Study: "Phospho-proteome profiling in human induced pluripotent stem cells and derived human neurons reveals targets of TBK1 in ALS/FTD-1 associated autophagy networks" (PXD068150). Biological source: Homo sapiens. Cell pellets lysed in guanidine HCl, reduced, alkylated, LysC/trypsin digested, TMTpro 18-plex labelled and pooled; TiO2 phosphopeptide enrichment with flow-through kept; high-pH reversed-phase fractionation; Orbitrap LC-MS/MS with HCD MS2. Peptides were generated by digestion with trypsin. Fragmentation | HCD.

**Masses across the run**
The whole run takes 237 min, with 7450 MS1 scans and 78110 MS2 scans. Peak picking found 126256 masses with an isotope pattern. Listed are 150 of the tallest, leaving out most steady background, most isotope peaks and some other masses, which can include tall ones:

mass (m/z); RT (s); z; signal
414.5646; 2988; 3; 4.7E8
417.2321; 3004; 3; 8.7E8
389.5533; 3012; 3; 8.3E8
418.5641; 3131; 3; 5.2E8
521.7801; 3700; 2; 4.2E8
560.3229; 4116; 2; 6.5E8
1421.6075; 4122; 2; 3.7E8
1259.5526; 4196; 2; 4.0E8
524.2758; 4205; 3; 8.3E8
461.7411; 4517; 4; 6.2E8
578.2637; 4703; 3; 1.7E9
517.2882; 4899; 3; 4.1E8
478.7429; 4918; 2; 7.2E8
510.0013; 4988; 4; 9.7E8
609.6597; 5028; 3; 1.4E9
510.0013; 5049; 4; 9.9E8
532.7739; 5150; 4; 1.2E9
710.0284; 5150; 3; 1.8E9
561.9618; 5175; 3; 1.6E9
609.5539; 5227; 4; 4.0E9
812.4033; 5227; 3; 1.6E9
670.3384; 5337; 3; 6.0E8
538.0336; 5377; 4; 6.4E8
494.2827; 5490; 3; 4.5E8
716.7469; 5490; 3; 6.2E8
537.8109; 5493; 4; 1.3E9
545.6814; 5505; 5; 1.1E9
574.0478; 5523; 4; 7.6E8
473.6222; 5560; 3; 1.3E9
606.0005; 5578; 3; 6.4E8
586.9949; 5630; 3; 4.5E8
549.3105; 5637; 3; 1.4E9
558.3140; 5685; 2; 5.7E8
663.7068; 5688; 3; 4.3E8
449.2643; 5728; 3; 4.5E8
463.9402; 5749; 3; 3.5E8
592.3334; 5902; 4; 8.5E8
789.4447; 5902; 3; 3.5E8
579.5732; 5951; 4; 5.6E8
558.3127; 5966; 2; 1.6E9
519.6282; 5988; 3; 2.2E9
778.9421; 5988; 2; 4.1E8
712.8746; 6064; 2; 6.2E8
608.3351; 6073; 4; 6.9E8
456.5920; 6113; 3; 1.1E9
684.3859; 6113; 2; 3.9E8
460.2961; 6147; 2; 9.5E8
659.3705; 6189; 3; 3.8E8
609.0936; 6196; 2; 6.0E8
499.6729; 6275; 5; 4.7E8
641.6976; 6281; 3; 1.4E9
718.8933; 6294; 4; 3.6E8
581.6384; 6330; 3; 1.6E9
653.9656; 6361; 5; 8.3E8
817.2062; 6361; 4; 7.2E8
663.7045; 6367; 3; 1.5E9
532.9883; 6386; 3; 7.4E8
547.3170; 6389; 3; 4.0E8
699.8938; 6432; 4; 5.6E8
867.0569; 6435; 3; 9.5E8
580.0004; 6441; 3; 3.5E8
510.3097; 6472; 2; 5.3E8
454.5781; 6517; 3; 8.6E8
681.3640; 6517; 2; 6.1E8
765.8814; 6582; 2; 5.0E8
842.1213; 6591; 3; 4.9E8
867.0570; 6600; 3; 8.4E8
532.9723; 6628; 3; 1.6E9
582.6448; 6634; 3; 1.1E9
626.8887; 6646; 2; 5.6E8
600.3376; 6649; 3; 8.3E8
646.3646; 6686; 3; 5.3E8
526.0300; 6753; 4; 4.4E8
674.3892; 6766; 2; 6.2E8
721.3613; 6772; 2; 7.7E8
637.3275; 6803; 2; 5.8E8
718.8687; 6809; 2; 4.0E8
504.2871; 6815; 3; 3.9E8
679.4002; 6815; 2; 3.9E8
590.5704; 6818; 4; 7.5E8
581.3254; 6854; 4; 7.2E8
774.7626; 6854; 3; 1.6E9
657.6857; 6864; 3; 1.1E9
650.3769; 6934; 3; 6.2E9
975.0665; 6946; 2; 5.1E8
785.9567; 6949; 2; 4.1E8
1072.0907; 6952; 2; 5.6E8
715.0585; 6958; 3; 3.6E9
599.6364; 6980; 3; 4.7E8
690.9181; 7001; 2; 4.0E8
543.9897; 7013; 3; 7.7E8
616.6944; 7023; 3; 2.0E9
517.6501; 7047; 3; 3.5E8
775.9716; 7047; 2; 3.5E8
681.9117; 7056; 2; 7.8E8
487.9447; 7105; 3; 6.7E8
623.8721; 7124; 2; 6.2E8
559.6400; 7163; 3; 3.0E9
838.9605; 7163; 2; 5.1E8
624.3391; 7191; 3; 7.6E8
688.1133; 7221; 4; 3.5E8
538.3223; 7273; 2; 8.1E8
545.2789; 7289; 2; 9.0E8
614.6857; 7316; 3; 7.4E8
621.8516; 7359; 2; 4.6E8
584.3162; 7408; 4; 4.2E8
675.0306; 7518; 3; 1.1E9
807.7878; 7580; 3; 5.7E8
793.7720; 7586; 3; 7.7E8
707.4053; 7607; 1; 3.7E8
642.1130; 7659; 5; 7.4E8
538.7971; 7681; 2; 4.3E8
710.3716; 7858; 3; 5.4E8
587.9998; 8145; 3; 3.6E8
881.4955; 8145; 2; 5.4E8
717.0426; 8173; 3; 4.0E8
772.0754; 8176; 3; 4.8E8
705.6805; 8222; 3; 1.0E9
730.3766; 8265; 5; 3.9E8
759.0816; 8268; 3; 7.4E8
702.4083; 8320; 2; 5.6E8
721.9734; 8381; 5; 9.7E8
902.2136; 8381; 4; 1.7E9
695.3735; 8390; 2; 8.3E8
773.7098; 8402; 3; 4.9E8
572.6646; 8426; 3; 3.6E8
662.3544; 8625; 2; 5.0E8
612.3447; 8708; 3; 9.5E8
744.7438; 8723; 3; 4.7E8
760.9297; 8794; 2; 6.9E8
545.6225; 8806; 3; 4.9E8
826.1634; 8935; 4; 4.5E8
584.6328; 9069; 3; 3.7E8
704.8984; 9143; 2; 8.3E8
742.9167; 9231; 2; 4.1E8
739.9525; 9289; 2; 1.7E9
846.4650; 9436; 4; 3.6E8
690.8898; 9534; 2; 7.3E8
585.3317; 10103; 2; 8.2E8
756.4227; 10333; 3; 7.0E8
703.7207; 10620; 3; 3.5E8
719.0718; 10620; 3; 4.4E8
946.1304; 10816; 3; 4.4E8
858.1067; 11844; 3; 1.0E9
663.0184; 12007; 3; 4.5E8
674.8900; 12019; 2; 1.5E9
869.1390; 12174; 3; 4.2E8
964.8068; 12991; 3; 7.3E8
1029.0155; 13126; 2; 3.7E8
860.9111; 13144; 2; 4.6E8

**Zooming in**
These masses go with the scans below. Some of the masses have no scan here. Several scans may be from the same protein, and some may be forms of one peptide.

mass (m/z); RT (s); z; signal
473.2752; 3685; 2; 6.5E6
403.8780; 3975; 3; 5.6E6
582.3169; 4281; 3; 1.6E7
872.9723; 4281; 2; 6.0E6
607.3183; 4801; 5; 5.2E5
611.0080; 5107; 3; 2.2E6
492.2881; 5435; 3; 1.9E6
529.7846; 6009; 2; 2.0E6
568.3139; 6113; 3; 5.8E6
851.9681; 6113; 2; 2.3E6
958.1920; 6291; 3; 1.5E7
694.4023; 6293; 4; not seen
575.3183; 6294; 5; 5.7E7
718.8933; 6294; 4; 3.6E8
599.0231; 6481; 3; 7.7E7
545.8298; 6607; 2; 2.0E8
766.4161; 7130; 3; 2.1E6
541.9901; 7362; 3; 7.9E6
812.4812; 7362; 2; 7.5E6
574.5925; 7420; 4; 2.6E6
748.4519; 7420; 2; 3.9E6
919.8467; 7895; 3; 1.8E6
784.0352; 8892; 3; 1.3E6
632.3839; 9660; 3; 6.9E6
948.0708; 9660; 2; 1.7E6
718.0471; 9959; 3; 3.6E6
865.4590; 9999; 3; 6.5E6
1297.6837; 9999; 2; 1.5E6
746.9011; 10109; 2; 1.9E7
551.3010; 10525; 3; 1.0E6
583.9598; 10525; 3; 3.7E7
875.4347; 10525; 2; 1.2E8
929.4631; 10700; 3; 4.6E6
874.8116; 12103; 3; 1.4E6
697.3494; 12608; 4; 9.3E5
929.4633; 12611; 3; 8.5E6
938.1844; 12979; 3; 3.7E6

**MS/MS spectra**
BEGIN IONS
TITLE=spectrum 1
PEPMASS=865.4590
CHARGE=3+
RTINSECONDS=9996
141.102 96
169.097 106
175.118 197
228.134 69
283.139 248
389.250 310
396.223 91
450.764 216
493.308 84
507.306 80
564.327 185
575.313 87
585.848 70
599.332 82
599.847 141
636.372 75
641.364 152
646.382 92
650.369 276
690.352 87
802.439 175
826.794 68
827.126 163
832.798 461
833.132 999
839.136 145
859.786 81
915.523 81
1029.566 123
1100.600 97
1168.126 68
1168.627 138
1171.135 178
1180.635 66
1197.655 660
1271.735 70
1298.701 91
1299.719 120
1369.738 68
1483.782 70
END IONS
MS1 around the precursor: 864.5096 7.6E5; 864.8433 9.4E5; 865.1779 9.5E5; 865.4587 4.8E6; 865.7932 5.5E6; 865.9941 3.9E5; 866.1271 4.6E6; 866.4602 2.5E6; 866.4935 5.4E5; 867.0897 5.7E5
Identified fragments: y1 at 175.118; y3 at 389.250; y5 at 575.313; y7 at 802.439; y8 at 915.523; y9 at 1029.566; y10 at 1100.600; y11 at 1197.655; y11²⁺ at 599.332; y12 at 1298.701; y13 at 1369.738; y14 at 1483.782; y11-NH3 at 1180.635; b3-NH3 at 646.382; b6-H3PO4²⁺ at 450.764; b7-H3PO4²⁺ at 507.306; b8-H3PO4²⁺ at 564.327; b9-H3PO4²⁺ at 599.847; b10-H3PO4 at 1299.719; b10-H3PO4²⁺ at 650.369; b10-H2O²⁺ at 690.352; precursor-H3PO4³⁺ at 832.798; precursor-NH3³⁺ at 859.786; internal-PA-CO at 141.102; internal-PA at 169.097; internal-IN at 228.134; internal-PAN at 283.139; internal-PANI at 396.223; precursor-H3PO4³⁺ iso1 at 833.132
Proposed peptides: {"(+304.21)-TRTPAS(+79.97)INATPANINLADLTR": "85%", "(+304.21)-TRT(+79.97)PASINATPANINLADLTR": "5%", "(+304.21)-T(+79.97)RTPASINATPANINLADLTR": "5%"}
The doubt is over which residue is modified.
Protein: Transcription elongation factor SPT6 (SUPT6H, Q7KZ85)

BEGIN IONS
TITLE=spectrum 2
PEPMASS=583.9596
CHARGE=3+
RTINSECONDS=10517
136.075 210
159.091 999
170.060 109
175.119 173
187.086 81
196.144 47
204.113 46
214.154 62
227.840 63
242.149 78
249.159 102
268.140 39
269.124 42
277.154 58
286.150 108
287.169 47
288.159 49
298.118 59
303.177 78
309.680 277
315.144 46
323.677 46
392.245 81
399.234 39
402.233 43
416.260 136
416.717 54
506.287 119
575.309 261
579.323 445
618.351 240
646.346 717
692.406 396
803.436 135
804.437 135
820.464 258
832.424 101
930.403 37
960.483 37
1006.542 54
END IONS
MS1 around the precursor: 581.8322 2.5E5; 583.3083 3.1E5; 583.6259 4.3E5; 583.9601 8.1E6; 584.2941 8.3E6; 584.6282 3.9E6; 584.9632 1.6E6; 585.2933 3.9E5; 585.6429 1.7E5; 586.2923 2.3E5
Identified fragments: y1 at 175.119; y2 at 303.177; y3 at 416.260; y4 at 579.323; y5 at 692.406; y6 at 820.464; y7 at 1006.542; b1 at 392.245; b2 at 506.287; b5 at 930.403; y2-NH3 at 286.150; y3-NH3 at 399.234; y6-NH3 at 803.436; b3-H3PO4 at 575.309; b4-H3PO4 at 646.346; b5-H3PO4 at 832.424; b6-H3PO4 at 960.483; internal-QI-CO at 214.154; internal-QI at 242.149; internal-IY-CO at 249.159; internal-IY at 277.154; internal-WQ at 315.144; Imm-Y at 136.075; Imm-W at 159.091; y6-NH3 iso1 at 804.437
Proposed peptides: {"(+304.21)-SNS(+79.97)AWQIYLQR": "99%"}
Protein: Misshapen-like kinase 1 (MINK1, Q8N4C8)

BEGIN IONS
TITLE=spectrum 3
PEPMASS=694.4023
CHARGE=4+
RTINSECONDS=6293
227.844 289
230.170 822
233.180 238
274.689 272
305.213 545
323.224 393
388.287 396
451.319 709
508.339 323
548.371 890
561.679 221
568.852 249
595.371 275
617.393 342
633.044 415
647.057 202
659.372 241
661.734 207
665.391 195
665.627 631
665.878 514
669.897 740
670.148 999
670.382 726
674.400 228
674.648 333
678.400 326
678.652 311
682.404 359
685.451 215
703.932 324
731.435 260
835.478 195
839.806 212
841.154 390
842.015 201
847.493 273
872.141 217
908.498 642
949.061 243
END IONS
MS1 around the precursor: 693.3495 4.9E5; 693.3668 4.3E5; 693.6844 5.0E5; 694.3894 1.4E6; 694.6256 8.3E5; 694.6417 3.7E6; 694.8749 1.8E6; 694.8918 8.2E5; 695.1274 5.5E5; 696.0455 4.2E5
Identified fragments: y1 at 451.319; y2 at 548.371; y2²⁺ at 274.689; y3 at 617.393; y4 at 731.435; b4²⁺ at 685.451; b7²⁺ at 842.015; b7³⁺ at 561.679; b9²⁺ at 949.061; b9³⁺ at 633.044; precursor-CH4SO⁴⁺ at 678.400; whole tag at 305.213; precursor-CH4SO⁴⁺ iso1 at 678.652
Proposed peptides: {"(+304.21)-K(+304.21)K(+304.21)AEPSEVDM(+15.99)NS(-18.01)PK(+304.21)": "90%"}
Protein: Nucleolar RNA helicase 2 (DDX21, Q9NR30)

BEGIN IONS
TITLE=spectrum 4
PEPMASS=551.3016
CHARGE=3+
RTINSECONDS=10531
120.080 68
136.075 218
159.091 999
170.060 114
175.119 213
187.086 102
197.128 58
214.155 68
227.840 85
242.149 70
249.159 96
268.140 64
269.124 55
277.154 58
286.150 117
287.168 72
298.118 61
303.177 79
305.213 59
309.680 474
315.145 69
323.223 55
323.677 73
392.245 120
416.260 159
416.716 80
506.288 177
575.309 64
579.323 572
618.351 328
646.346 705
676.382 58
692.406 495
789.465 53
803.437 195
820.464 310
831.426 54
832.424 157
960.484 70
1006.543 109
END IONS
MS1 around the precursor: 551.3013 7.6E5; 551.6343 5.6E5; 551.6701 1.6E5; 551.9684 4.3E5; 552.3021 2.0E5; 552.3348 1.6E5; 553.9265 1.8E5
Against scan 2, this peptide measures about 97.97 Da lighter. Recurring here: that scan's b2, y1, y2, y3, y4, y5, y6 and y7. Moved by the same mass: that scan's b5 to 832.424.
Identified fragments: y1 at 175.119; y2 at 303.177; y3 at 416.260; y4 at 579.323; y5 at 692.406; y6 at 820.464; y7 at 1006.543; b1 at 392.245; b2 at 506.288; b3 at 575.309; b4 at 646.346; b5 at 832.424; b6 at 960.484; y2-NH3 at 286.150; y6-NH3 at 803.437; a4 at 618.351; internal-QI-CO at 214.155; internal-QI at 242.149; internal-IY-CO at 249.159; internal-IY at 277.154; internal-WQ at 315.145; Imm-Y at 136.075; Imm-W at 159.091; whole tag at 305.213
Proposed peptides: {"(+304.21)-SNS(-18.01)AWQIYLQR": "90%"}
Protein: Misshapen-like kinase 1 (MINK1, Q8N4C8)

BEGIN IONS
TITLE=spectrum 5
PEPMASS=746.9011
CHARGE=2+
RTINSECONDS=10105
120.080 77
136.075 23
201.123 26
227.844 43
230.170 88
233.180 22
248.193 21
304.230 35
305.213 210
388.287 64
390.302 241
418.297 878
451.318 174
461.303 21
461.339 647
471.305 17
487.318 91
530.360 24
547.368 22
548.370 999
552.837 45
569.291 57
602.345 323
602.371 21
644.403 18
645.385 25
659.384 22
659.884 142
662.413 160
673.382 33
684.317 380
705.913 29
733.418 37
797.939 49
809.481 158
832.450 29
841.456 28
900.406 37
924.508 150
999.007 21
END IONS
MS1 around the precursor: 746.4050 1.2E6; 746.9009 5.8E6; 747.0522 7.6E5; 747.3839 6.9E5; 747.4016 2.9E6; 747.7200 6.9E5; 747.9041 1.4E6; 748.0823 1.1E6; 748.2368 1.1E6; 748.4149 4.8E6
Identified fragments: y1 at 451.318; y2 at 548.370; y3 at 662.413; y4 at 809.481; y5 at 924.508; b1 at 418.297; b2 at 569.291; b3 at 684.317; y2-H2O at 530.360; y3-H2O at 644.403; y3-NH3 at 645.385; a1 at 390.302; Imm-F at 120.080; whole tag at 305.213
Proposed peptides: {"(+304.21)-LC(+47.98)DFNPK(+304.21)": "90%"}
Protein: Clathrin light chain A (CLTA, P09496) (or a close relative)

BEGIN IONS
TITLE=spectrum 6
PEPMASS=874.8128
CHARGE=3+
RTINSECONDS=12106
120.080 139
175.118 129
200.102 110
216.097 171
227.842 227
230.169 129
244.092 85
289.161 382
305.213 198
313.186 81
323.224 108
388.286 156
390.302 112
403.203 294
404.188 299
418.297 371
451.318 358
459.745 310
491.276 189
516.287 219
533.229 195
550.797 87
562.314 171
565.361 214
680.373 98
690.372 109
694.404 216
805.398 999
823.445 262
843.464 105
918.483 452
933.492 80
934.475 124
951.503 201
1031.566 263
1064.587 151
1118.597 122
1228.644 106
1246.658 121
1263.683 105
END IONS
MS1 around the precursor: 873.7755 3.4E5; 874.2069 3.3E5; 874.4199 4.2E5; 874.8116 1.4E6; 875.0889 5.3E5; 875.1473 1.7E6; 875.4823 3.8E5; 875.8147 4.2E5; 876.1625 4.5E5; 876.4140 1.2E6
Identified fragments: y1 at 451.318; y2 at 565.361; y3 at 694.404; y4 at 823.445; y5 at 951.503; y6 at 1064.587; y8 at 1263.683; b2 at 491.276; b3 at 562.314; b4 at 690.372; b5 at 805.398; b6 at 918.483; b7 at 1031.566; b8 at 1118.597; b9 at 1246.658; y5-H2O at 933.492; y5-NH3 at 934.475; y9-NH3²⁺ at 680.373; b9-H2O at 1228.644; internal-AQ at 200.102; internal-SQ at 216.097; internal-QD at 244.092; internal-QIA at 313.186; whole tag at 305.213
Proposed peptides: {"(+304.21)-GEAQDLLSQIAQLQEENK(+304.21)": "99%"}
Protein: RILP-like protein 1 (RILPL1, Q5EBL4)

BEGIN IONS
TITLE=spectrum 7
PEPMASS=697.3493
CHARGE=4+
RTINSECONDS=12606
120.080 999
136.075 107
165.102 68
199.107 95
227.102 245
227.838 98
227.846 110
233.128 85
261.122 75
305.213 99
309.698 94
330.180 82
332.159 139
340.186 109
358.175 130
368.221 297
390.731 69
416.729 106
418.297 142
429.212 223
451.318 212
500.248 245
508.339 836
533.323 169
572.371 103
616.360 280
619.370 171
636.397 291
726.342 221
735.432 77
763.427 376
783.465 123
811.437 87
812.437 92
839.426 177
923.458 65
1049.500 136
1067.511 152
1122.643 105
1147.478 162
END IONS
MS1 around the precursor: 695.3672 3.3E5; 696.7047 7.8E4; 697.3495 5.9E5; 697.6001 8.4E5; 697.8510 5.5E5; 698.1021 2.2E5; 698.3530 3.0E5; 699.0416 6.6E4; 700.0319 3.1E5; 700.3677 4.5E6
Identified fragments: y1 at 451.318; y2 at 508.339; y3 at 636.397; y4 at 783.465; y7 at 1122.643; b1 at 418.297; b2 at 533.323; y3-NH3 at 619.370; b3-H3PO4 at 616.360; b4-H3PO4 at 763.427; b5-H3PO4 at 923.458; b7-H3PO4 at 1067.511; b7-H2O at 1147.478; internal-PE-CO at 199.107; internal-PE at 227.102; internal-PY-CO at 233.128; internal-PY at 261.122; internal-PYA at 332.159; internal-PEL at 340.186; internal-PPY at 358.175; internal-PPYA at 429.212; internal-PPYAA at 500.248; Imm-F at 120.080; Imm-Y at 136.075; whole tag at 305.213
Proposed peptides: {"(+304.21)-LDT(+79.97)FC(+57.02)GSPPYAAPELFQGK(+304.21)": "98%"}
Protein: MAP/microtubule affinity-regulating kinase 3 (MARK3, P27448) (or a close relative)

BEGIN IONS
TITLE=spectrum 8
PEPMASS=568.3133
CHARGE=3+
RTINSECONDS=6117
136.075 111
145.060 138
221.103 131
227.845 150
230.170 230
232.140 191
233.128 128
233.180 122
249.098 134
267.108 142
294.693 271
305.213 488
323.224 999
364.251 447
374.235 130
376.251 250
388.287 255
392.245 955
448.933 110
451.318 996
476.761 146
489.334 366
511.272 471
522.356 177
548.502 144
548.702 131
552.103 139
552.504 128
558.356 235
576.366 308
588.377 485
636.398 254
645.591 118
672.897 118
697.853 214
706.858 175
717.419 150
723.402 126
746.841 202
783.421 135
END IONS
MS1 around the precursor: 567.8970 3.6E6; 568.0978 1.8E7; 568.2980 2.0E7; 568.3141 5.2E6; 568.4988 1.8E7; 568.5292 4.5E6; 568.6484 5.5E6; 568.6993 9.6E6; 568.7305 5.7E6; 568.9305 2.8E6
Identified fragments: y1 at 451.318; y2 at 522.356; y3 at 636.398; b1 at 376.251; b2 at 489.334; b3 at 576.366; b4 at 723.402; b3-H2O at 558.356; whole tag at 305.213
Proposed peptides: {"(+304.21)-ALSM(+15.99)NTENAK(+304.21)": "99%"}
Protein: Isoform 3 of Sodium bicarbonate cotransporter 3 (SLC4A7, Q9Y6M7-3) (or a close relative)

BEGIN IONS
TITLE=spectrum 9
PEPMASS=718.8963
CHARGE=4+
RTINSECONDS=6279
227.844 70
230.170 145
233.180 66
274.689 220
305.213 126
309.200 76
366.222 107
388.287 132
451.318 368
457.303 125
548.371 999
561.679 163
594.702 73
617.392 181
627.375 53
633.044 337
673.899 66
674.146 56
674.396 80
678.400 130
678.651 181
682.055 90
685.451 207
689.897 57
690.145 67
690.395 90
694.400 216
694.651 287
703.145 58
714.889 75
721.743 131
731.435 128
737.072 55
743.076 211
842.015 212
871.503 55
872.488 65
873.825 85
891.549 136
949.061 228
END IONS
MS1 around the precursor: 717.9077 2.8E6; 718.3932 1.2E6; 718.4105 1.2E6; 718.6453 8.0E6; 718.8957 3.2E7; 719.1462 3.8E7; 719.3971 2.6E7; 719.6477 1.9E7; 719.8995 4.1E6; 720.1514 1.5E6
Compared with scan 3, the neutral mass is about 97.98 Da heavier. Shared peaks include scan 3's b4²⁺, b7²⁺, b7³⁺, b9²⁺, b9³⁺, y1, y2 and y2²⁺.
Identified fragments: y1 at 451.318; y2 at 548.371; y2²⁺ at 274.689; b4²⁺ at 685.451; b4³⁺ at 457.303; b7²⁺ at 842.015; b7³⁺ at 561.679; b8²⁺ at 891.549; b8³⁺ at 594.702; b9²⁺ at 949.061; b9³⁺ at 633.044; b10³⁺ at 682.055; y3-H3PO4 at 617.392; y3-H3PO4²⁺ at 309.200; y4-H3PO4 at 731.435; y4-H3PO4²⁺ at 366.222; precursor-H3PO4⁴⁺ at 694.400; whole tag at 305.213; precursor-H3PO4⁴⁺ iso1 at 694.651
Proposed peptides: {"(+304.21)-K(+304.21)K(+304.21)AEPSEVDM(+15.99)NS(+79.97)PK(+304.21)": "99%"}
Protein: Nucleolar RNA helicase 2 (DDX21, Q9NR30)

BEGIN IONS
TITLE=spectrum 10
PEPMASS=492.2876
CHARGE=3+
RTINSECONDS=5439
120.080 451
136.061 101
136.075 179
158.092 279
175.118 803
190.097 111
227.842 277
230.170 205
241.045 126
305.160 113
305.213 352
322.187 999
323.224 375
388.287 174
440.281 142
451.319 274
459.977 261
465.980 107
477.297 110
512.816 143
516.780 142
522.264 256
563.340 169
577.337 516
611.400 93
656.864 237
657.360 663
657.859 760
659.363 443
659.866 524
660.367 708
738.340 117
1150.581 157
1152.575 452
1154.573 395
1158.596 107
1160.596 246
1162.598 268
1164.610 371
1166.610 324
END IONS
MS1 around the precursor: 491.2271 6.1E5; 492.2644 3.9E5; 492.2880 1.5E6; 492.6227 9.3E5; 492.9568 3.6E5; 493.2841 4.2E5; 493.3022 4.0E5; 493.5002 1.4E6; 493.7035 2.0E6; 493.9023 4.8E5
Identified fragments: y1 at 175.118; y2 at 322.187; y4 at 522.264; y6 at 738.340; b3²⁺ at 477.297; b4²⁺ at 512.816; b5²⁺ at 577.337; y1-NH3 at 158.092; y2-NH3 at 305.160; Imm-F at 120.080; whole tag at 305.213
Proposed peptides: {"(+304.21)-K(+304.21)SEAEFR": "99%"}
Protein: Transcription elongation factor SPT6 (SUPT6H, Q7KZ85)

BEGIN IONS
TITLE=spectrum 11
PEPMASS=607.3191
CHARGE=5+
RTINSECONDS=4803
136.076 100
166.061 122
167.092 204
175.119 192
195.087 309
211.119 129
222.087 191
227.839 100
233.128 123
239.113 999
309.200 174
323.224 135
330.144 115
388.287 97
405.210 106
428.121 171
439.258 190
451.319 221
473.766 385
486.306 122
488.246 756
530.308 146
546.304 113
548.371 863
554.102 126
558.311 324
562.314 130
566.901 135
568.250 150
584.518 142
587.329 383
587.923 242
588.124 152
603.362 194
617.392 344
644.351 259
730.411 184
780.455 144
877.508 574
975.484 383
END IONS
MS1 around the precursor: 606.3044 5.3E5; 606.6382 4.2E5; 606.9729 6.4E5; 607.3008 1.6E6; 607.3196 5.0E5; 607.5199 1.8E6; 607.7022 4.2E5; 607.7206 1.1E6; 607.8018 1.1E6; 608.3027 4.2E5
Identified fragments: y1 at 175.119; y5²⁺ at 486.306; y7²⁺ at 603.362; b6²⁺ at 473.766; b7²⁺ at 530.308; b8²⁺ at 587.329; b9²⁺ at 644.351; y10-H3PO4²⁺ at 730.411
Proposed peptides: {"(+304.21)-VRPSSDLNNSTGQS(+79.97)PHHK(+304.21)VQR": "85%", "another sequence or form": "15%"}
Protein: MAP/microtubule affinity-regulating kinase 3 (MARK3, P27448)

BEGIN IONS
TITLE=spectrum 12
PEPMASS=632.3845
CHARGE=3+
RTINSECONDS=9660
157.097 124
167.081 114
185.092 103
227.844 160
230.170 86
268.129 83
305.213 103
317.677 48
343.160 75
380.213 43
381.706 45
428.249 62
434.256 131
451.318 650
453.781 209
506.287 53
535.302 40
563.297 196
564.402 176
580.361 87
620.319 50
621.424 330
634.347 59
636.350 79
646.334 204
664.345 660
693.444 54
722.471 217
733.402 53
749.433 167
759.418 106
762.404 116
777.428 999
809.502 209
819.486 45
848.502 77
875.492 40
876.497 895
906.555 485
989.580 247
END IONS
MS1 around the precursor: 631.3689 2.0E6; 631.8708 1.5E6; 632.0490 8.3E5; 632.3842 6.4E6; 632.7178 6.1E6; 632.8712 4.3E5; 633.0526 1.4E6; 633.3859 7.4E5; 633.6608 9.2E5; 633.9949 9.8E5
Identified fragments: y1 at 451.318; y2 at 564.402; y3 at 621.424; y4 at 722.471; y5 at 809.502; y6 at 906.555; y6²⁺ at 453.781; b1 at 434.256; b2 at 563.297; b3 at 664.345; b4 at 777.428; b5 at 876.497; b6 at 989.580; b3-H2O at 646.334; b4-H2O at 759.418; a2 at 535.302; a3 at 636.350; a4 at 749.433; a5 at 848.502; internal-PS-CO at 157.097; internal-PS-H2O at 167.081; internal-PS at 185.092; internal-PSTG at 343.160; whole tag at 305.213
Proposed peptides: {"(+304.21)-EETLVIPSTGIK(+304.21)": "99%"}
Protein: Protein LTV1 homolog (LTV1, Q96GA3)
Looks chimeric with: (+304.21)-SNQQLVDIIEK(+304.21) [z=3] - b2 at 506.287; y2 at 580.361; b3 at 634.347; y3 at 693.444; b4 at 762.404; b5 at 875.492

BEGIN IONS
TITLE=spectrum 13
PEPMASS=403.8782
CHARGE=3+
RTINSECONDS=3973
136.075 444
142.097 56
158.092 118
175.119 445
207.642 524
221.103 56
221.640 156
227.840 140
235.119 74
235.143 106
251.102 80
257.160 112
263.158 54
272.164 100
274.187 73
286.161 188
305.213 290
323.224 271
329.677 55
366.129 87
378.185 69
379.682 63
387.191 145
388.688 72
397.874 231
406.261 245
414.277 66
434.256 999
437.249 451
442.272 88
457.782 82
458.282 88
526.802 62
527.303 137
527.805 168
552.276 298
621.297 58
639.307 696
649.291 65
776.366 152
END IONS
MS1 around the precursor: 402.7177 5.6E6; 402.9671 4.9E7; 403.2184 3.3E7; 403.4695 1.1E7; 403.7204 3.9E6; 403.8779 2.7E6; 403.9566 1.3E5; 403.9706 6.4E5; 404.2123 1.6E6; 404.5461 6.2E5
Identified fragments: y1 at 175.119; y2 at 274.187; y3 at 437.249; y4 at 552.276; y5 at 639.307; y6 at 776.366; y6²⁺ at 388.688; b1 at 434.256; b2²⁺ at 286.161; b3²⁺ at 329.677; b4²⁺ at 387.191; y1-NH3 at 158.092; y2-NH3 at 257.160; y5-H2O at 621.297; y6-H2O²⁺ at 379.682; b4-H2O²⁺ at 378.185; a1 at 406.261; precursor-H2O³⁺ at 397.874; internal-SDY at 366.129; Imm-Y at 136.075; whole tag at 305.213
Proposed peptides: {"(+304.21)-EHSDYVR": "99%"}
Protein: U3 small nucleolar RNA-associated protein 15 homolog (UTP15, Q8TED0)

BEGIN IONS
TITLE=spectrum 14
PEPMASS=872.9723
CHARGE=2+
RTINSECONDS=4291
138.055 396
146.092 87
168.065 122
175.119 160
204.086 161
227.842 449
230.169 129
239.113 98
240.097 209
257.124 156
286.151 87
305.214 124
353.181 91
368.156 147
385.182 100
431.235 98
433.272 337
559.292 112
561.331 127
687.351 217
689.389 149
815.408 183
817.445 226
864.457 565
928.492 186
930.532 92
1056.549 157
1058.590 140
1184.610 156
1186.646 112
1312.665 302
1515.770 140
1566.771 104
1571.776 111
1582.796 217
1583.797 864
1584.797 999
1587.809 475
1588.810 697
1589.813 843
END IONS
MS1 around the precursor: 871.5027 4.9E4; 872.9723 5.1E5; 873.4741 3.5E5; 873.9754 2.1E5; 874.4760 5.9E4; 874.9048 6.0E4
Identified fragments: y1 at 175.119; y3 at 431.235; y4 at 559.292; y5 at 687.351; y6 at 815.408; y7 at 928.492; y8 at 1056.549; y9 at 1184.610; y10 at 1312.665; b1 at 433.272; b2 at 561.331; b3 at 689.389; b4 at 817.445; b5 at 930.532; b6 at 1058.590; b7 at 1186.646; y2-NH3 at 286.151; precursor-NH3²⁺ at 864.457; internal-QQQ at 385.182; whole tag at 305.214
Proposed peptides: {"(+304.21)-QQQQLQQQQQR": "99%"}
Protein: Misshapen-like kinase 1 (MINK1, Q8N4C8)

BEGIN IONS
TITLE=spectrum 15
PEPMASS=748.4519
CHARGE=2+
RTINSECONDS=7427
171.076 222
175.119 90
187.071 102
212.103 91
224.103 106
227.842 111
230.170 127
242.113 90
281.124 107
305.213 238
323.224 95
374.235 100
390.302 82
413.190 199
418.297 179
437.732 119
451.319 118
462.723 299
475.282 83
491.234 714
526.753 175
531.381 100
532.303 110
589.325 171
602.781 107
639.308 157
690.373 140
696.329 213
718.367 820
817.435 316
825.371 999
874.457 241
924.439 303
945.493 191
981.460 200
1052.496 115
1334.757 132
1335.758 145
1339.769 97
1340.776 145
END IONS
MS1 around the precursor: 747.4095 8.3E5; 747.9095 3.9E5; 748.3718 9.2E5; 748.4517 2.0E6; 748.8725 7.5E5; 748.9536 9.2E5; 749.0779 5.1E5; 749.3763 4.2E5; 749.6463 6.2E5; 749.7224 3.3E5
Identified fragments: y1 at 451.319; b1 at 418.297; b2 at 531.381; a1 at 390.302; whole tag at 305.213
Proposed peptides: {"(+304.21)-LLSPSNEK(+304.21)": "50%", "(+304.21)-LLQQEEK(+304.21)": "5%", "another sequence or form": "45%"}
More than one peptide fits the precursor and some of the fragments.

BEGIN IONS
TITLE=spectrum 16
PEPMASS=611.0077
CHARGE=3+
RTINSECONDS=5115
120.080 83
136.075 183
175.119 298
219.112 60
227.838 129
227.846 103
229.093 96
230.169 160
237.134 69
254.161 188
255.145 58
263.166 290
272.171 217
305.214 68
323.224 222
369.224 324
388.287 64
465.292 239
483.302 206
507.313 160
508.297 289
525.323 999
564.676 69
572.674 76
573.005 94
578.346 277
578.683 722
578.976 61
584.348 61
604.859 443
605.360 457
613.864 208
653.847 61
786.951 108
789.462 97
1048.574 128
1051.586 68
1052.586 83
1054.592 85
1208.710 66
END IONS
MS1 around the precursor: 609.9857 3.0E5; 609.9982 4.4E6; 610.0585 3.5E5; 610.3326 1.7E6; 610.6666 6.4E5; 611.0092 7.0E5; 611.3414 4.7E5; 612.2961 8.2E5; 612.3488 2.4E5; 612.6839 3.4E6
Identified fragments: y1 at 175.119; y2 at 272.171; y4 at 525.323; y4²⁺ at 263.166; b6²⁺ at 653.847; y2-H2O at 254.161; y2-NH3 at 255.145; y4-H2O at 507.313; y4-NH3 at 508.297; b6-H3PO4 at 1208.710; b6-H3PO4²⁺ at 604.859; precursor-H3PO4³⁺ at 578.346; whole tag at 305.214; b6-H3PO4²⁺ iso1 at 605.360
Proposed peptides: {"(+304.21)-K(+304.21)VSS(+79.97)TDPRPR": "35%", "(+304.21)-K(+304.21)VS(+79.97)STDPRPR": "30%", "(+304.21)-K(+304.21)VSST(+79.97)DPRPR": "10%", "another sequence or form": "25%"}
The doubt is over which residue is modified.
Protein: Rho guanine nucleotide exchange factor 18 (ARHGEF18, Q6ZSZ5), if the peptide is right

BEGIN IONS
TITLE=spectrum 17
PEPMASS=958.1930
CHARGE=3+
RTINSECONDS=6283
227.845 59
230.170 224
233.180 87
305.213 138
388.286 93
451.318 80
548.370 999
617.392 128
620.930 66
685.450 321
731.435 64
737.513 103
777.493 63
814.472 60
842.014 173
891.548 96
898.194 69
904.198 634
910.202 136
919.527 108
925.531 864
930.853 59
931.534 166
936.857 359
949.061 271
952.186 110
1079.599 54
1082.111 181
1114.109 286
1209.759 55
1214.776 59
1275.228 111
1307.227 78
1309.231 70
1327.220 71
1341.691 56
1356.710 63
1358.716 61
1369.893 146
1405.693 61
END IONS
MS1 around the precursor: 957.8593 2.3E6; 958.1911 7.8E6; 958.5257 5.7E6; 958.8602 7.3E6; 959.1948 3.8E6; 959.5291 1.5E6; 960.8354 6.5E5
The same neutral mass as scan 9, in a different charge state and at about the same time. Recurring here: that scan's b4²⁺, b7²⁺, b8²⁺, b9²⁺, y1 and y2.
Identified fragments: y1 at 451.318; y2 at 548.370; b1 at 737.513; b3²⁺ at 620.930; b4 at 1369.893; b4²⁺ at 685.450; b6²⁺ at 777.493; b7²⁺ at 842.014; b8²⁺ at 891.548; b9²⁺ at 949.061; b11²⁺ at 1079.599; y3-H3PO4 at 617.392; y4-H3PO4 at 731.435; y10-H3PO4 at 1405.693; b12-H3PO4²⁺ at 1114.109; precursor-H3PO4³⁺ at 925.531; precursor-CH4SO³⁺ at 936.857; precursor-H2O³⁺ at 952.186; whole tag at 305.213
Proposed peptides: {"(+304.21)-K(+304.21)K(+304.21)AEPSEVDM(+15.99)NS(+79.97)PK(+304.21)": "99%"}
Protein: Nucleolar RNA helicase 2 (DDX21, Q9NR30)

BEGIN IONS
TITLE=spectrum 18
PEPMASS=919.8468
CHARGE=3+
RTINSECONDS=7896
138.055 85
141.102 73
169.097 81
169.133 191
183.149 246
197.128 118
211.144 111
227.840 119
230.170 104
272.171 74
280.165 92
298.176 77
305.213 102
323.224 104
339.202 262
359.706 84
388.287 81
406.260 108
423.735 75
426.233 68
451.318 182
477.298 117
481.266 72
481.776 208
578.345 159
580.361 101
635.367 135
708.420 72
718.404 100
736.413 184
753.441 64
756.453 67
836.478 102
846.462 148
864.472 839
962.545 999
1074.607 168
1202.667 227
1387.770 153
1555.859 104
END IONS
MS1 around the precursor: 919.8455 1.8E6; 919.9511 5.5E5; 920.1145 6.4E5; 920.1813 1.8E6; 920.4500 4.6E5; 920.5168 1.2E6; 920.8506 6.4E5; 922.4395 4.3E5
Identified fragments: y6 at 962.545; y6²⁺ at 481.776; y10 at 1387.770; y12 at 1555.859; b1 at 406.260; b2 at 477.298; b3 at 578.345; b4 at 635.367; b5 at 736.413; b6 at 864.472; b8 at 1074.607; b9 at 1202.667; b5-H2O at 718.404; b6-H2O at 846.462; a5 at 708.420; a6 at 836.478; internal-PA-CO at 141.102; internal-PA at 169.097; internal-PV-CO at 169.133; internal-PL-CO at 183.149; internal-PV at 197.128; internal-PL at 211.144; internal-PVT-H2O at 280.165; internal-PVT at 298.176; internal-QPL at 339.202; internal-PVTQ at 426.233; internal-PPK(+304.21)E at 756.453; whole tag at 305.213
Proposed peptides: {"(+304.21)-TATGTQPLQPAPVTQPPK(+304.21)EST": "99%"}
Protein: Rab GTPase-activating protein 1-like, isoform 10 (RABGAP1L, B7ZAP0)

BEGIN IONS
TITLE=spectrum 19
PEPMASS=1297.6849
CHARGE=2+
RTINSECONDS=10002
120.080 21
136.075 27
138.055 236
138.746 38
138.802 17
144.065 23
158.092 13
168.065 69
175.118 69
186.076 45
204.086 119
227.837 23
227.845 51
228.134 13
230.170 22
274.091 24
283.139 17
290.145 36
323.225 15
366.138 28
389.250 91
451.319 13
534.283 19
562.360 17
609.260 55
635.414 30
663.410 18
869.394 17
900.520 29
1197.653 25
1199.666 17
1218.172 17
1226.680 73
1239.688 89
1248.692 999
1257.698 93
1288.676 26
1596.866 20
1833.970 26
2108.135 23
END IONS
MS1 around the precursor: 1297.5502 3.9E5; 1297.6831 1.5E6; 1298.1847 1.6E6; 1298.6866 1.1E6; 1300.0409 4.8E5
Same neutral mass as scan 1, in a different charge state and at about the same time. The peaks in common include that scan's y1, y3 and y11.
Identified fragments: y1 at 175.118; y3 at 389.250; y11 at 1197.653; y15 at 1596.866; b2 at 562.360; b3 at 663.410; y1-NH3 at 158.092; y18-H3PO4 at 1833.970; b6-H3PO4 at 900.520; b18-H3PO4 at 2108.135; a3 at 635.414; precursor-H3PO4²⁺ at 1248.692; precursor-H2O²⁺ at 1288.676; internal-IN at 228.134; internal-PAN at 283.139
Proposed peptides: {"(+304.21)-TRTPAS(+79.97)INATPANINLADLTR": "50%", "(+304.21)-TRTPASINAT(+79.97)PANINLADLTR": "35%"}
The doubt is over which residue is modified.
Protein: Transcription elongation factor SPT6 (SUPT6H, Q7KZ85)

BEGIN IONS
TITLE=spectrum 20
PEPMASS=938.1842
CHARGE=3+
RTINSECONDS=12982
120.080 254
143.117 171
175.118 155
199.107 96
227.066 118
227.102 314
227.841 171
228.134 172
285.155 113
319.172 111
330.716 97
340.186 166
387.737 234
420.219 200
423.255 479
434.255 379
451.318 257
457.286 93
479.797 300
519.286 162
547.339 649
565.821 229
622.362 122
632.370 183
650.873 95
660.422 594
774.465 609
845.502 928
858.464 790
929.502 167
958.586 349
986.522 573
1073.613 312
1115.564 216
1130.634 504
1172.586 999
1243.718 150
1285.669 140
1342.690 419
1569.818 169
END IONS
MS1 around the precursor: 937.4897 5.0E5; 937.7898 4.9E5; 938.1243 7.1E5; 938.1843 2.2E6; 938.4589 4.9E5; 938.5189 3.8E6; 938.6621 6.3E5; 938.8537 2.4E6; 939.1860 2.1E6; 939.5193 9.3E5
Identified fragments: y1 at 175.118; y3 at 319.172; y4 at 420.219; y5 at 519.286; y6 at 632.370; y8 at 858.464; y9 at 929.502; y10 at 986.522; y11 at 1115.564; y12 at 1172.586; y13 at 1285.669; y14 at 1342.690; y17 at 1569.818; b1 at 434.255; b2 at 547.339; b3 at 660.422; b4 at 774.465; b5 at 845.502; b6 at 958.586; b7 at 1073.613; b8 at 1130.634; b9 at 1243.718; internal-PE-CO at 199.107; internal-PE at 227.102; internal-IN at 228.134; internal-GIGG at 285.155; internal-PEI at 340.186
Proposed peptides: {"(+304.21)-EIINAIDGIGGLGIGEGAPEIVTGSR": "99%"}
Protein: Dynein axonemal assembly factor 10 (DNAAF10, Q96MX6)

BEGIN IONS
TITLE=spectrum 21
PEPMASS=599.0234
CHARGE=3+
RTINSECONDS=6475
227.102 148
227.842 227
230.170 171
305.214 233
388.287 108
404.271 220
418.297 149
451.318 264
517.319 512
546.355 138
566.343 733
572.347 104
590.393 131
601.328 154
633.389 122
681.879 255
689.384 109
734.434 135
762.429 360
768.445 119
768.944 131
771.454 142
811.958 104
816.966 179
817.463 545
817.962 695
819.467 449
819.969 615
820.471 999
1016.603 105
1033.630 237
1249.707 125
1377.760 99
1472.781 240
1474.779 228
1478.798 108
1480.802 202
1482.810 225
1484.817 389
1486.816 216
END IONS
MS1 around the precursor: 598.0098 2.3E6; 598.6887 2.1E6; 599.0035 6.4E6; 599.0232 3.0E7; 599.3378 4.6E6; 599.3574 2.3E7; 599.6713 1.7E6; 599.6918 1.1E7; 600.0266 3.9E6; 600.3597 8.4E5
Identified fragments: y1 at 451.318; y4²⁺ at 404.271; y6 at 1033.630; y6²⁺ at 517.319; y8 at 1249.707; y9 at 1377.760; y9²⁺ at 689.384; b1 at 418.297; b2 at 546.355; b3 at 633.389; b4 at 762.429; y2-NH3 at 590.393; y6-NH3 at 1016.603; a4 at 734.434; whole tag at 305.214
Proposed peptides: {"(+304.21)-LQSEPESIRK(+304.21)": "99%"}
Protein: Clathrin light chain A (CLTA, P09496)

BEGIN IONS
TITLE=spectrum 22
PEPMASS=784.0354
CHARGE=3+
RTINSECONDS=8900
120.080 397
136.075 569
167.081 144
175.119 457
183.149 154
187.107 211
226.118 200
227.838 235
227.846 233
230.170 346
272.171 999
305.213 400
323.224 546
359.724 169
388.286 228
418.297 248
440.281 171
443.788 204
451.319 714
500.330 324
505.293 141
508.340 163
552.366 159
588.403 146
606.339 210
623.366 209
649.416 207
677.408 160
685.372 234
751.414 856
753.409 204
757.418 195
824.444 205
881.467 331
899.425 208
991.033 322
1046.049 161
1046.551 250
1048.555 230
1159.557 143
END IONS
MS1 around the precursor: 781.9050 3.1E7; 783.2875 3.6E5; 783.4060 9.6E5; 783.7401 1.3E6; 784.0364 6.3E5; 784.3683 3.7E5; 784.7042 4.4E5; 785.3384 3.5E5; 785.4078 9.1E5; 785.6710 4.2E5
Identified fragments: y1 at 451.319; y2 at 552.366; y3 at 649.416; b2 at 505.293; b3 at 606.339; b4 at 753.409; b5 at 824.444; b6 at 881.467; b8 at 1159.557; y4-H3PO4²⁺ at 359.724; Imm-F at 120.080; Imm-Y at 136.075; whole tag at 305.213
Proposed peptides: {"(+304.21)-AETFAGYDC(+57.02)TNS(+79.97)PTK(+304.21)": "95%"}
Protein: Rho guanine nucleotide exchange factor 18 (ARHGEF18, Q6ZSZ5)

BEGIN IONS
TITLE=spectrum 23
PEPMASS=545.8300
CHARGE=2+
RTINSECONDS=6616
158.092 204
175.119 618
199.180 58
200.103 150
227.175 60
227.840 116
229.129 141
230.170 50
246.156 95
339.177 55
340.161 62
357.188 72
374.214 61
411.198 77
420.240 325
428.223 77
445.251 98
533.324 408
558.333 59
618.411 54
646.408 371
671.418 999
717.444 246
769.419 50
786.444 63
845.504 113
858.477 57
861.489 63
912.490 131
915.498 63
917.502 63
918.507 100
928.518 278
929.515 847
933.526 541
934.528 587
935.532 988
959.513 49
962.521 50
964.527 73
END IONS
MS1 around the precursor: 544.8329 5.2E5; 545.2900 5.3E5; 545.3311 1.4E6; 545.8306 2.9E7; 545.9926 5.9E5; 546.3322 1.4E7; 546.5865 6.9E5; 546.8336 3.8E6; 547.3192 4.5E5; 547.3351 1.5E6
Identified fragments: y1 at 175.119; y2 at 246.156; y3 at 374.214; y4 at 445.251; y5 at 558.333; y6 at 671.418; b1 at 420.240; b2 at 533.324; b3 at 646.408; b4 at 717.444; b5 at 845.504; y1-NH3 at 158.092; y2-NH3 at 229.129; y3-NH3 at 357.188; y4-NH3 at 428.223; a3 at 618.411; internal-LI-CO at 199.180; internal-AQ at 200.103; internal-LI at 227.175
Proposed peptides: {"(+304.21)-DLIAQAR": "90%", "(+304.21)-DLLAQAR": "10%"}
The I/L forms fit the peaks equally well.
Protein: Nucleolar RNA helicase 2 (DDX21, Q9NR30) (or a close relative)

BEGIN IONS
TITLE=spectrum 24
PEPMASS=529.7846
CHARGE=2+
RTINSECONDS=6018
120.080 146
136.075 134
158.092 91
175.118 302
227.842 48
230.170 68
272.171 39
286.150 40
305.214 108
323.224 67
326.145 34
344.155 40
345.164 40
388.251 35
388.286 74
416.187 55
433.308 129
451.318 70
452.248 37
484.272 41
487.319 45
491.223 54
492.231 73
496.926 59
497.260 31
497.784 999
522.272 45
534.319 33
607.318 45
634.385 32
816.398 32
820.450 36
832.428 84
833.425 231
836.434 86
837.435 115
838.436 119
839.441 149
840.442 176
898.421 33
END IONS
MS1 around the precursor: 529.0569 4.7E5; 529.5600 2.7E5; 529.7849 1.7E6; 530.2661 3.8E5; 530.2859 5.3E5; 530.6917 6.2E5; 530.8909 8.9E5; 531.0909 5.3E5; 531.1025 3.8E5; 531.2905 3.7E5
Identified fragments: no ion series assigned
Proposed peptides: unassigned

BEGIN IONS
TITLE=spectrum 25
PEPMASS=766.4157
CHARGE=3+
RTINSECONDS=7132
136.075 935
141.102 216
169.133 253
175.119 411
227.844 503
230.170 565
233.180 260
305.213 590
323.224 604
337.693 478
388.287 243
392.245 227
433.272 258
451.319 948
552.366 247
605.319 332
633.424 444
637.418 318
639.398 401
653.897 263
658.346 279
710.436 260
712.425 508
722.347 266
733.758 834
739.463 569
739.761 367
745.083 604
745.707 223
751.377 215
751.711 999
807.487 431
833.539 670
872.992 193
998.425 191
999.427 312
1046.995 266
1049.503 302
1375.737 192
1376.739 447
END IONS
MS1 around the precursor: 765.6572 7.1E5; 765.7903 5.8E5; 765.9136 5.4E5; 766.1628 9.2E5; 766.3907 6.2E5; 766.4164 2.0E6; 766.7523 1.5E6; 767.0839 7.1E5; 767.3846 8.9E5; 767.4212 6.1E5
Identified fragments: y1 at 451.319; y3 at 637.418; y5 at 833.539; y6²⁺ at 633.424; y8²⁺ at 739.463; b1 at 392.245; b4-H3PO4 at 722.347; precursor-H3PO4³⁺ at 733.758; precursor-CH4SO³⁺ at 745.083; whole tag at 305.213
Proposed peptides: {"(+304.21)-SNM(+15.99)S(+79.97)PDK(+304.21)PVSVK(+304.21)": "98%"}
Protein: Isoform 3 of Sodium bicarbonate cotransporter 3 (SLC4A7, Q9Y6M7-3) (or a close relative)

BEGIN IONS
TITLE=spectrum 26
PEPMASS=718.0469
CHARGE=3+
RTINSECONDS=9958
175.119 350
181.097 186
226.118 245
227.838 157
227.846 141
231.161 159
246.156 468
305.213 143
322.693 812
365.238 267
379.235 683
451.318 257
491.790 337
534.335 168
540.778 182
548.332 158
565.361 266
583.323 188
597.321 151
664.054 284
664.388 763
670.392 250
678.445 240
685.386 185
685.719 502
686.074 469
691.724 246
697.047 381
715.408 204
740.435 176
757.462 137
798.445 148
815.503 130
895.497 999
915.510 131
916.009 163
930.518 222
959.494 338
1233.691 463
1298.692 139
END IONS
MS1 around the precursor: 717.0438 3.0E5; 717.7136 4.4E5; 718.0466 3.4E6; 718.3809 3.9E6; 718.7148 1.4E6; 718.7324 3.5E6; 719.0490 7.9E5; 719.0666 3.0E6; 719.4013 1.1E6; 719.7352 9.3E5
Identified fragments: y1 at 175.119; y2 at 246.156; y6 at 715.408; y8 at 959.494; b1²⁺ at 231.161; b6²⁺ at 540.778; b7²⁺ at 597.321; y7-CH4SO at 798.445; y8-CH4SO at 895.497; y11-CH4SO at 1233.691; b3-H3PO4²⁺ at 322.693; b4-H3PO4 at 757.462; b4-H3PO4²⁺ at 379.235; b6-H3PO4²⁺ at 491.790; b7-H3PO4²⁺ at 548.332; precursor-H3PO4³⁺ at 685.386; whole tag at 305.213
Proposed peptides: {"(+304.21)-RNS(+79.97)LPQIPM(+15.99)LNLEAR": "99%"}
Protein: Protein-tyrosine kinase 2-beta (PTK2B, Q14289)

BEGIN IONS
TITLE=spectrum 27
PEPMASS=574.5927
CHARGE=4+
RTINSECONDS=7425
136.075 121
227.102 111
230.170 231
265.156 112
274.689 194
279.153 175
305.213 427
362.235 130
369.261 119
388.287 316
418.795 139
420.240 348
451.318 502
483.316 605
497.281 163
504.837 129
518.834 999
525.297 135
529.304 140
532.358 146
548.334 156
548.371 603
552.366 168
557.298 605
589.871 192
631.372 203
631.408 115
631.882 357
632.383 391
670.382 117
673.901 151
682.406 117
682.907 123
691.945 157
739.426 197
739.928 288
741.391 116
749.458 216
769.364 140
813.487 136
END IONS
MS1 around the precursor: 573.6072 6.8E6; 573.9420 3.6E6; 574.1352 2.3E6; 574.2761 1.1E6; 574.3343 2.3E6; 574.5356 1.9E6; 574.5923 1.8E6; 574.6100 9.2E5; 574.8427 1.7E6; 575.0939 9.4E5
Identified fragments: y1 at 451.318; y2 at 552.366; y7²⁺ at 691.945; y8²⁺ at 749.458; y9²⁺ at 813.487; b1 at 420.240; b2 at 557.298; b2²⁺ at 279.153; b3 at 670.382; a2 at 529.304; whole tag at 305.213
Proposed peptides: {"(+304.21)-DHIQN(+0.98)GK(+304.21)LDLTK(+304.21)": "98%"}
Protein: Nucleolar RNA helicase 2 (DDX21, Q9NR30)

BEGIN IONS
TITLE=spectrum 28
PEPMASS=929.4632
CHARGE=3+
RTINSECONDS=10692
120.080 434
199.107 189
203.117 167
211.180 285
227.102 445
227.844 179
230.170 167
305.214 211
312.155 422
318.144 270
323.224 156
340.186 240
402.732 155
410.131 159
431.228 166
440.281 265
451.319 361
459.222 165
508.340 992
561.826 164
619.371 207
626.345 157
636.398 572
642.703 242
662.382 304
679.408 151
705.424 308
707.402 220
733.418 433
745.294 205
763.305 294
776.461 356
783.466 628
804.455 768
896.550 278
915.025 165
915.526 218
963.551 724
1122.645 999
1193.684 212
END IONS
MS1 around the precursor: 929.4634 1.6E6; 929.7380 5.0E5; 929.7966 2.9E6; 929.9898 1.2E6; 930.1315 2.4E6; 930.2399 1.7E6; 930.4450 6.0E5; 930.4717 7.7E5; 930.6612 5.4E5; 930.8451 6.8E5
The same neutral mass as scan 7, in a different charge state, but 32 min earlier. A modification may sit on another residue here, which would move the fragments between the two sites. Recurring here: scan 7's y1, y2, y3, y4 and y7.
Identified fragments: y1 at 451.319; y2 at 508.340; y3 at 636.398; y4 at 783.466; y5 at 896.550; y7 at 1122.645; y7²⁺ at 561.826; y8 at 1193.684; y3-NH3 at 619.371; internal-PEL at 340.186; Imm-F at 120.080; whole tag at 305.214
Proposed peptides: {"(+304.21)-LDTFC(+57.02)GS(+79.97)PPYAAPELFQGK(+304.21)": "80%", "(+304.21)-LDT(+79.97)FC(+57.02)GSPPYAAPELFQGK(+304.21)": "10%"}
The doubt is over which residue is modified.
Protein: MAP/microtubule affinity-regulating kinase 3 (MARK3, P27448) (or a close relative)

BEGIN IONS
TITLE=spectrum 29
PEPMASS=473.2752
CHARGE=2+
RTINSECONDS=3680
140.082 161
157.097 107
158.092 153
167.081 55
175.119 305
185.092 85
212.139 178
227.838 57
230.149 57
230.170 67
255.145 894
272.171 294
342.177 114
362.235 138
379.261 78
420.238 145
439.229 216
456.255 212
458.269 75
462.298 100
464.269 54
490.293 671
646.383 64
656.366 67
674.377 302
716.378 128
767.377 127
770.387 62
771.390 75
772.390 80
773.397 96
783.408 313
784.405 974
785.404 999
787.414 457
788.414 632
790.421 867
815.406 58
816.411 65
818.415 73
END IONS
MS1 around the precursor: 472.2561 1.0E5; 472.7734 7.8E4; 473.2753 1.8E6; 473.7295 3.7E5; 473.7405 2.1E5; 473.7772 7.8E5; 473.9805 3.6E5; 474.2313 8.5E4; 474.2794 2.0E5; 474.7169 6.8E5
Identified fragments: y1 at 175.119; y2 at 272.171; y4 at 456.255; b1 at 362.235; b3 at 490.293; b5 at 674.377; y1-NH3 at 158.092; y2-NH3 at 255.145; y3-NH3 at 342.177; y4-NH3 at 439.229; b5-H2O at 656.366; a3 at 462.298; a5 at 646.383; precursor-H2O²⁺ at 464.269
Proposed peptides: {"(+304.21)-GAGPSPR": "98%"}
Protein: A-kinase anchor protein 10, mitochondrial (AKAP10, O43572)

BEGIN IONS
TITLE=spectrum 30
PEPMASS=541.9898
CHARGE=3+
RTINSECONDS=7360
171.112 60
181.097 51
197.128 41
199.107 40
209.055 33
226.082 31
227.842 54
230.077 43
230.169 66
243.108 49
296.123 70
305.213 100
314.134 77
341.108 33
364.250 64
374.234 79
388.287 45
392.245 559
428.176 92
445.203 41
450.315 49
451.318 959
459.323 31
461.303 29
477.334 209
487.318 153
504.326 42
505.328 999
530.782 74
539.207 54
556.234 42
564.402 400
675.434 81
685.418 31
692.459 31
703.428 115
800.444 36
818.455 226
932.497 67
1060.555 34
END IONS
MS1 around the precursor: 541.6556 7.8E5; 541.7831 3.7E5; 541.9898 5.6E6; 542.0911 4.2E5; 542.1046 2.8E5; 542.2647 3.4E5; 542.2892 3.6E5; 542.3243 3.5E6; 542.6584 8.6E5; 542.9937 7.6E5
Identified fragments: y1 at 451.318; y2 at 564.402; y3 at 692.459; b1 at 392.245; b2 at 505.328; b4 at 703.428; b5 at 818.455; b6 at 932.497; b7 at 1060.555; y3-NH3 at 675.434; b2-H2O at 487.318; b4-H2O at 685.418; b5-H2O at 800.444; a1 at 364.250; a2 at 477.334; internal-PT-CO at 171.112; internal-PT-H2O at 181.097; internal-PT at 199.107; internal-DN at 230.077; internal-NQ at 243.108; internal-PTD-H2O at 296.123; internal-PTD at 314.134; internal-PTDN at 428.176; internal-PTDNQ at 556.234; whole tag at 305.213
Proposed peptides: {"(+304.21)-SIPTDNQIK(+304.21)": "99%"}
Protein: NAD(P)H dehydrogenase [quinone] 1 (NQO1, P15559)

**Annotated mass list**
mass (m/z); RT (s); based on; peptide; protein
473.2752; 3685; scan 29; (+304.21)-GAGPSPR; AKAP10
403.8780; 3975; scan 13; (+304.21)-EHSDYVR; UTP15
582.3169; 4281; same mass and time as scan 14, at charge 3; (+304.21)-QQQQLQQQQQR; MINK1
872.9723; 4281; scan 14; (+304.21)-QQQQLQQQQQR; MINK1
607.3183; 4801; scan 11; (+304.21)-VRPSSDLNNSTGQS(+79.97)PHHK(+304.21)VQR; MARK3
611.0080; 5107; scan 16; (+304.21)-K(+304.21)VSS(+79.97)TDPRPR (only a guess); ARHGEF18, if the peptide is right
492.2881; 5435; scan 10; (+304.21)-K(+304.21)SEAEFR; SUPT6H
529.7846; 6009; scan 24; unknown; -
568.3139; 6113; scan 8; (+304.21)-ALSM(+15.99)NTENAK(+304.21); SLC4A7 (or a close relative)
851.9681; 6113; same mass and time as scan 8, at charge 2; (+304.21)-ALSM(+15.99)NTENAK(+304.21); SLC4A7 (or a close relative)
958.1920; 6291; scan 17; (+304.21)-K(+304.21)K(+304.21)AEPSEVDM(+15.99)NS(+79.97)PK(+304.21); DDX21
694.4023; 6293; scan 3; (+304.21)-K(+304.21)K(+304.21)AEPSEVDM(+15.99)NS(-18.01)PK(+304.21); DDX21
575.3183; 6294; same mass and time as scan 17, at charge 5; (+304.21)-K(+304.21)K(+304.21)AEPSEVDM(+15.99)NS(+79.97)PK(+304.21); DDX21
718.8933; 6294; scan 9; (+304.21)-K(+304.21)K(+304.21)AEPSEVDM(+15.99)NS(+79.97)PK(+304.21); DDX21
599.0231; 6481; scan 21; (+304.21)-LQSEPESIRK(+304.21); CLTA
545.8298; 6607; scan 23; (+304.21)-DLIAQAR; DDX21 (or a close relative)
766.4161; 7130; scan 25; (+304.21)-SNM(+15.99)S(+79.97)PDK(+304.21)PVSVK(+304.21); SLC4A7 (or a close relative)
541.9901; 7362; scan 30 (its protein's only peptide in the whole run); (+304.21)-SIPTDNQIK(+304.21); NQO1 (rests on one peptide)
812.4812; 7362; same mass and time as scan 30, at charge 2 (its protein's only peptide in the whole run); (+304.21)-SIPTDNQIK(+304.21); NQO1 (rests on one peptide)
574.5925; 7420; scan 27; (+304.21)-DHIQN(+0.98)GK(+304.21)LDLTK(+304.21); DDX21
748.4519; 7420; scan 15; (+304.21)-LLSPSNEK(+304.21) (only a guess); -
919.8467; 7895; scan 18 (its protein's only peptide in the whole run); (+304.21)-TATGTQPLQPAPVTQPPK(+304.21)EST; RABGAP1L (rests on one peptide)
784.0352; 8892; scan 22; (+304.21)-AETFAGYDC(+57.02)TNS(+79.97)PTK(+304.21); ARHGEF18
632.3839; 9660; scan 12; (+304.21)-EETLVIPSTGIK(+304.21); LTV1
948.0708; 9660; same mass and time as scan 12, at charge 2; (+304.21)-EETLVIPSTGIK(+304.21); LTV1
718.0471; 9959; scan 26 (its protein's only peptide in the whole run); (+304.21)-RNS(+79.97)LPQIPM(+15.99)LNLEAR; PTK2B (rests on one peptide)
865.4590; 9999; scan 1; (+304.21)-TRTPAS(+79.97)INATPANINLADLTR (site uncertain); SUPT6H
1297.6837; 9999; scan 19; (+304.21)-TRTPAS(+79.97)INATPANINLADLTR (site uncertain); SUPT6H
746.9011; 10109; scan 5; (+304.21)-LC(+47.98)DFNPK(+304.21); CLTA (or a close relative)
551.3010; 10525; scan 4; (+304.21)-SNS(-18.01)AWQIYLQR; MINK1
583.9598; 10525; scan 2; (+304.21)-SNS(+79.97)AWQIYLQR; MINK1
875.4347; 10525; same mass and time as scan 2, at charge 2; (+304.21)-SNS(+79.97)AWQIYLQR; MINK1
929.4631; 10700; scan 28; (+304.21)-LDTFC(+57.02)GS(+79.97)PPYAAPELFQGK(+304.21) (site uncertain); MARK3 (or a close relative)
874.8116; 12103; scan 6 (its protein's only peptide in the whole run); (+304.21)-GEAQDLLSQIAQLQEENK(+304.21); RILPL1 (rests on one peptide)
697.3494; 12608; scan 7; (+304.21)-LDT(+79.97)FC(+57.02)GSPPYAAPELFQGK(+304.21); MARK3 (or a close relative)
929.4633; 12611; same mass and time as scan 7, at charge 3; (+304.21)-LDT(+79.97)FC(+57.02)GSPPYAAPELFQGK(+304.21); MARK3 (or a close relative)
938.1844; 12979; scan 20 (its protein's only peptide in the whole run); (+304.21)-EIINAIDGIGGLGIGEGAPEIVTGSR; DNAAF10 (rests on one peptide)

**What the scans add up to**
- Scans 1, 10 and 19: 2 peptides of Transcription elongation factor SPT6 (SUPT6H, Q7KZ85). These scans cover residues 898-904 and 1530-1550 of its 1726 residues.
- Scans 2, 4 and 14: 2 peptides of Misshapen-like kinase 1 (MINK1, Q8N4C8). These scans cover residues 371-381 and 699-709 of its 1332 residues.
- Scans 3, 9, 17, 23 and 27: 3 peptides of Nucleolar RNA helicase 2 (DDX21, Q9NR30). These scans cover residues 60-73, 225-231 and 321-332 of its 783 residues. 1 of the peptides could also come from a close relative.
- Scans 5 and 21: 2 peptides of Clathrin light chain A (CLTA, P09496). These scans cover residues 103-112 and 217-223 of its 248 residues. 1 of the peptides could also come from a close relative.
- Scans 7, 11 and 28: 2 peptides of MAP/microtubule affinity-regulating kinase 3 (MARK3, P27448). These scans cover residues 209-227 and 387-407 of its 753 residues. 1 of the peptides could also come from a close relative.
- Scans 8 and 25: 2 peptides of Isoform 3 of Sodium bicarbonate cotransporter 3 (SLC4A7, Q9Y6M7-3). These scans cover residues 994-1003 and 1007-1018 of its 1018 residues. Each could also come from a close relative.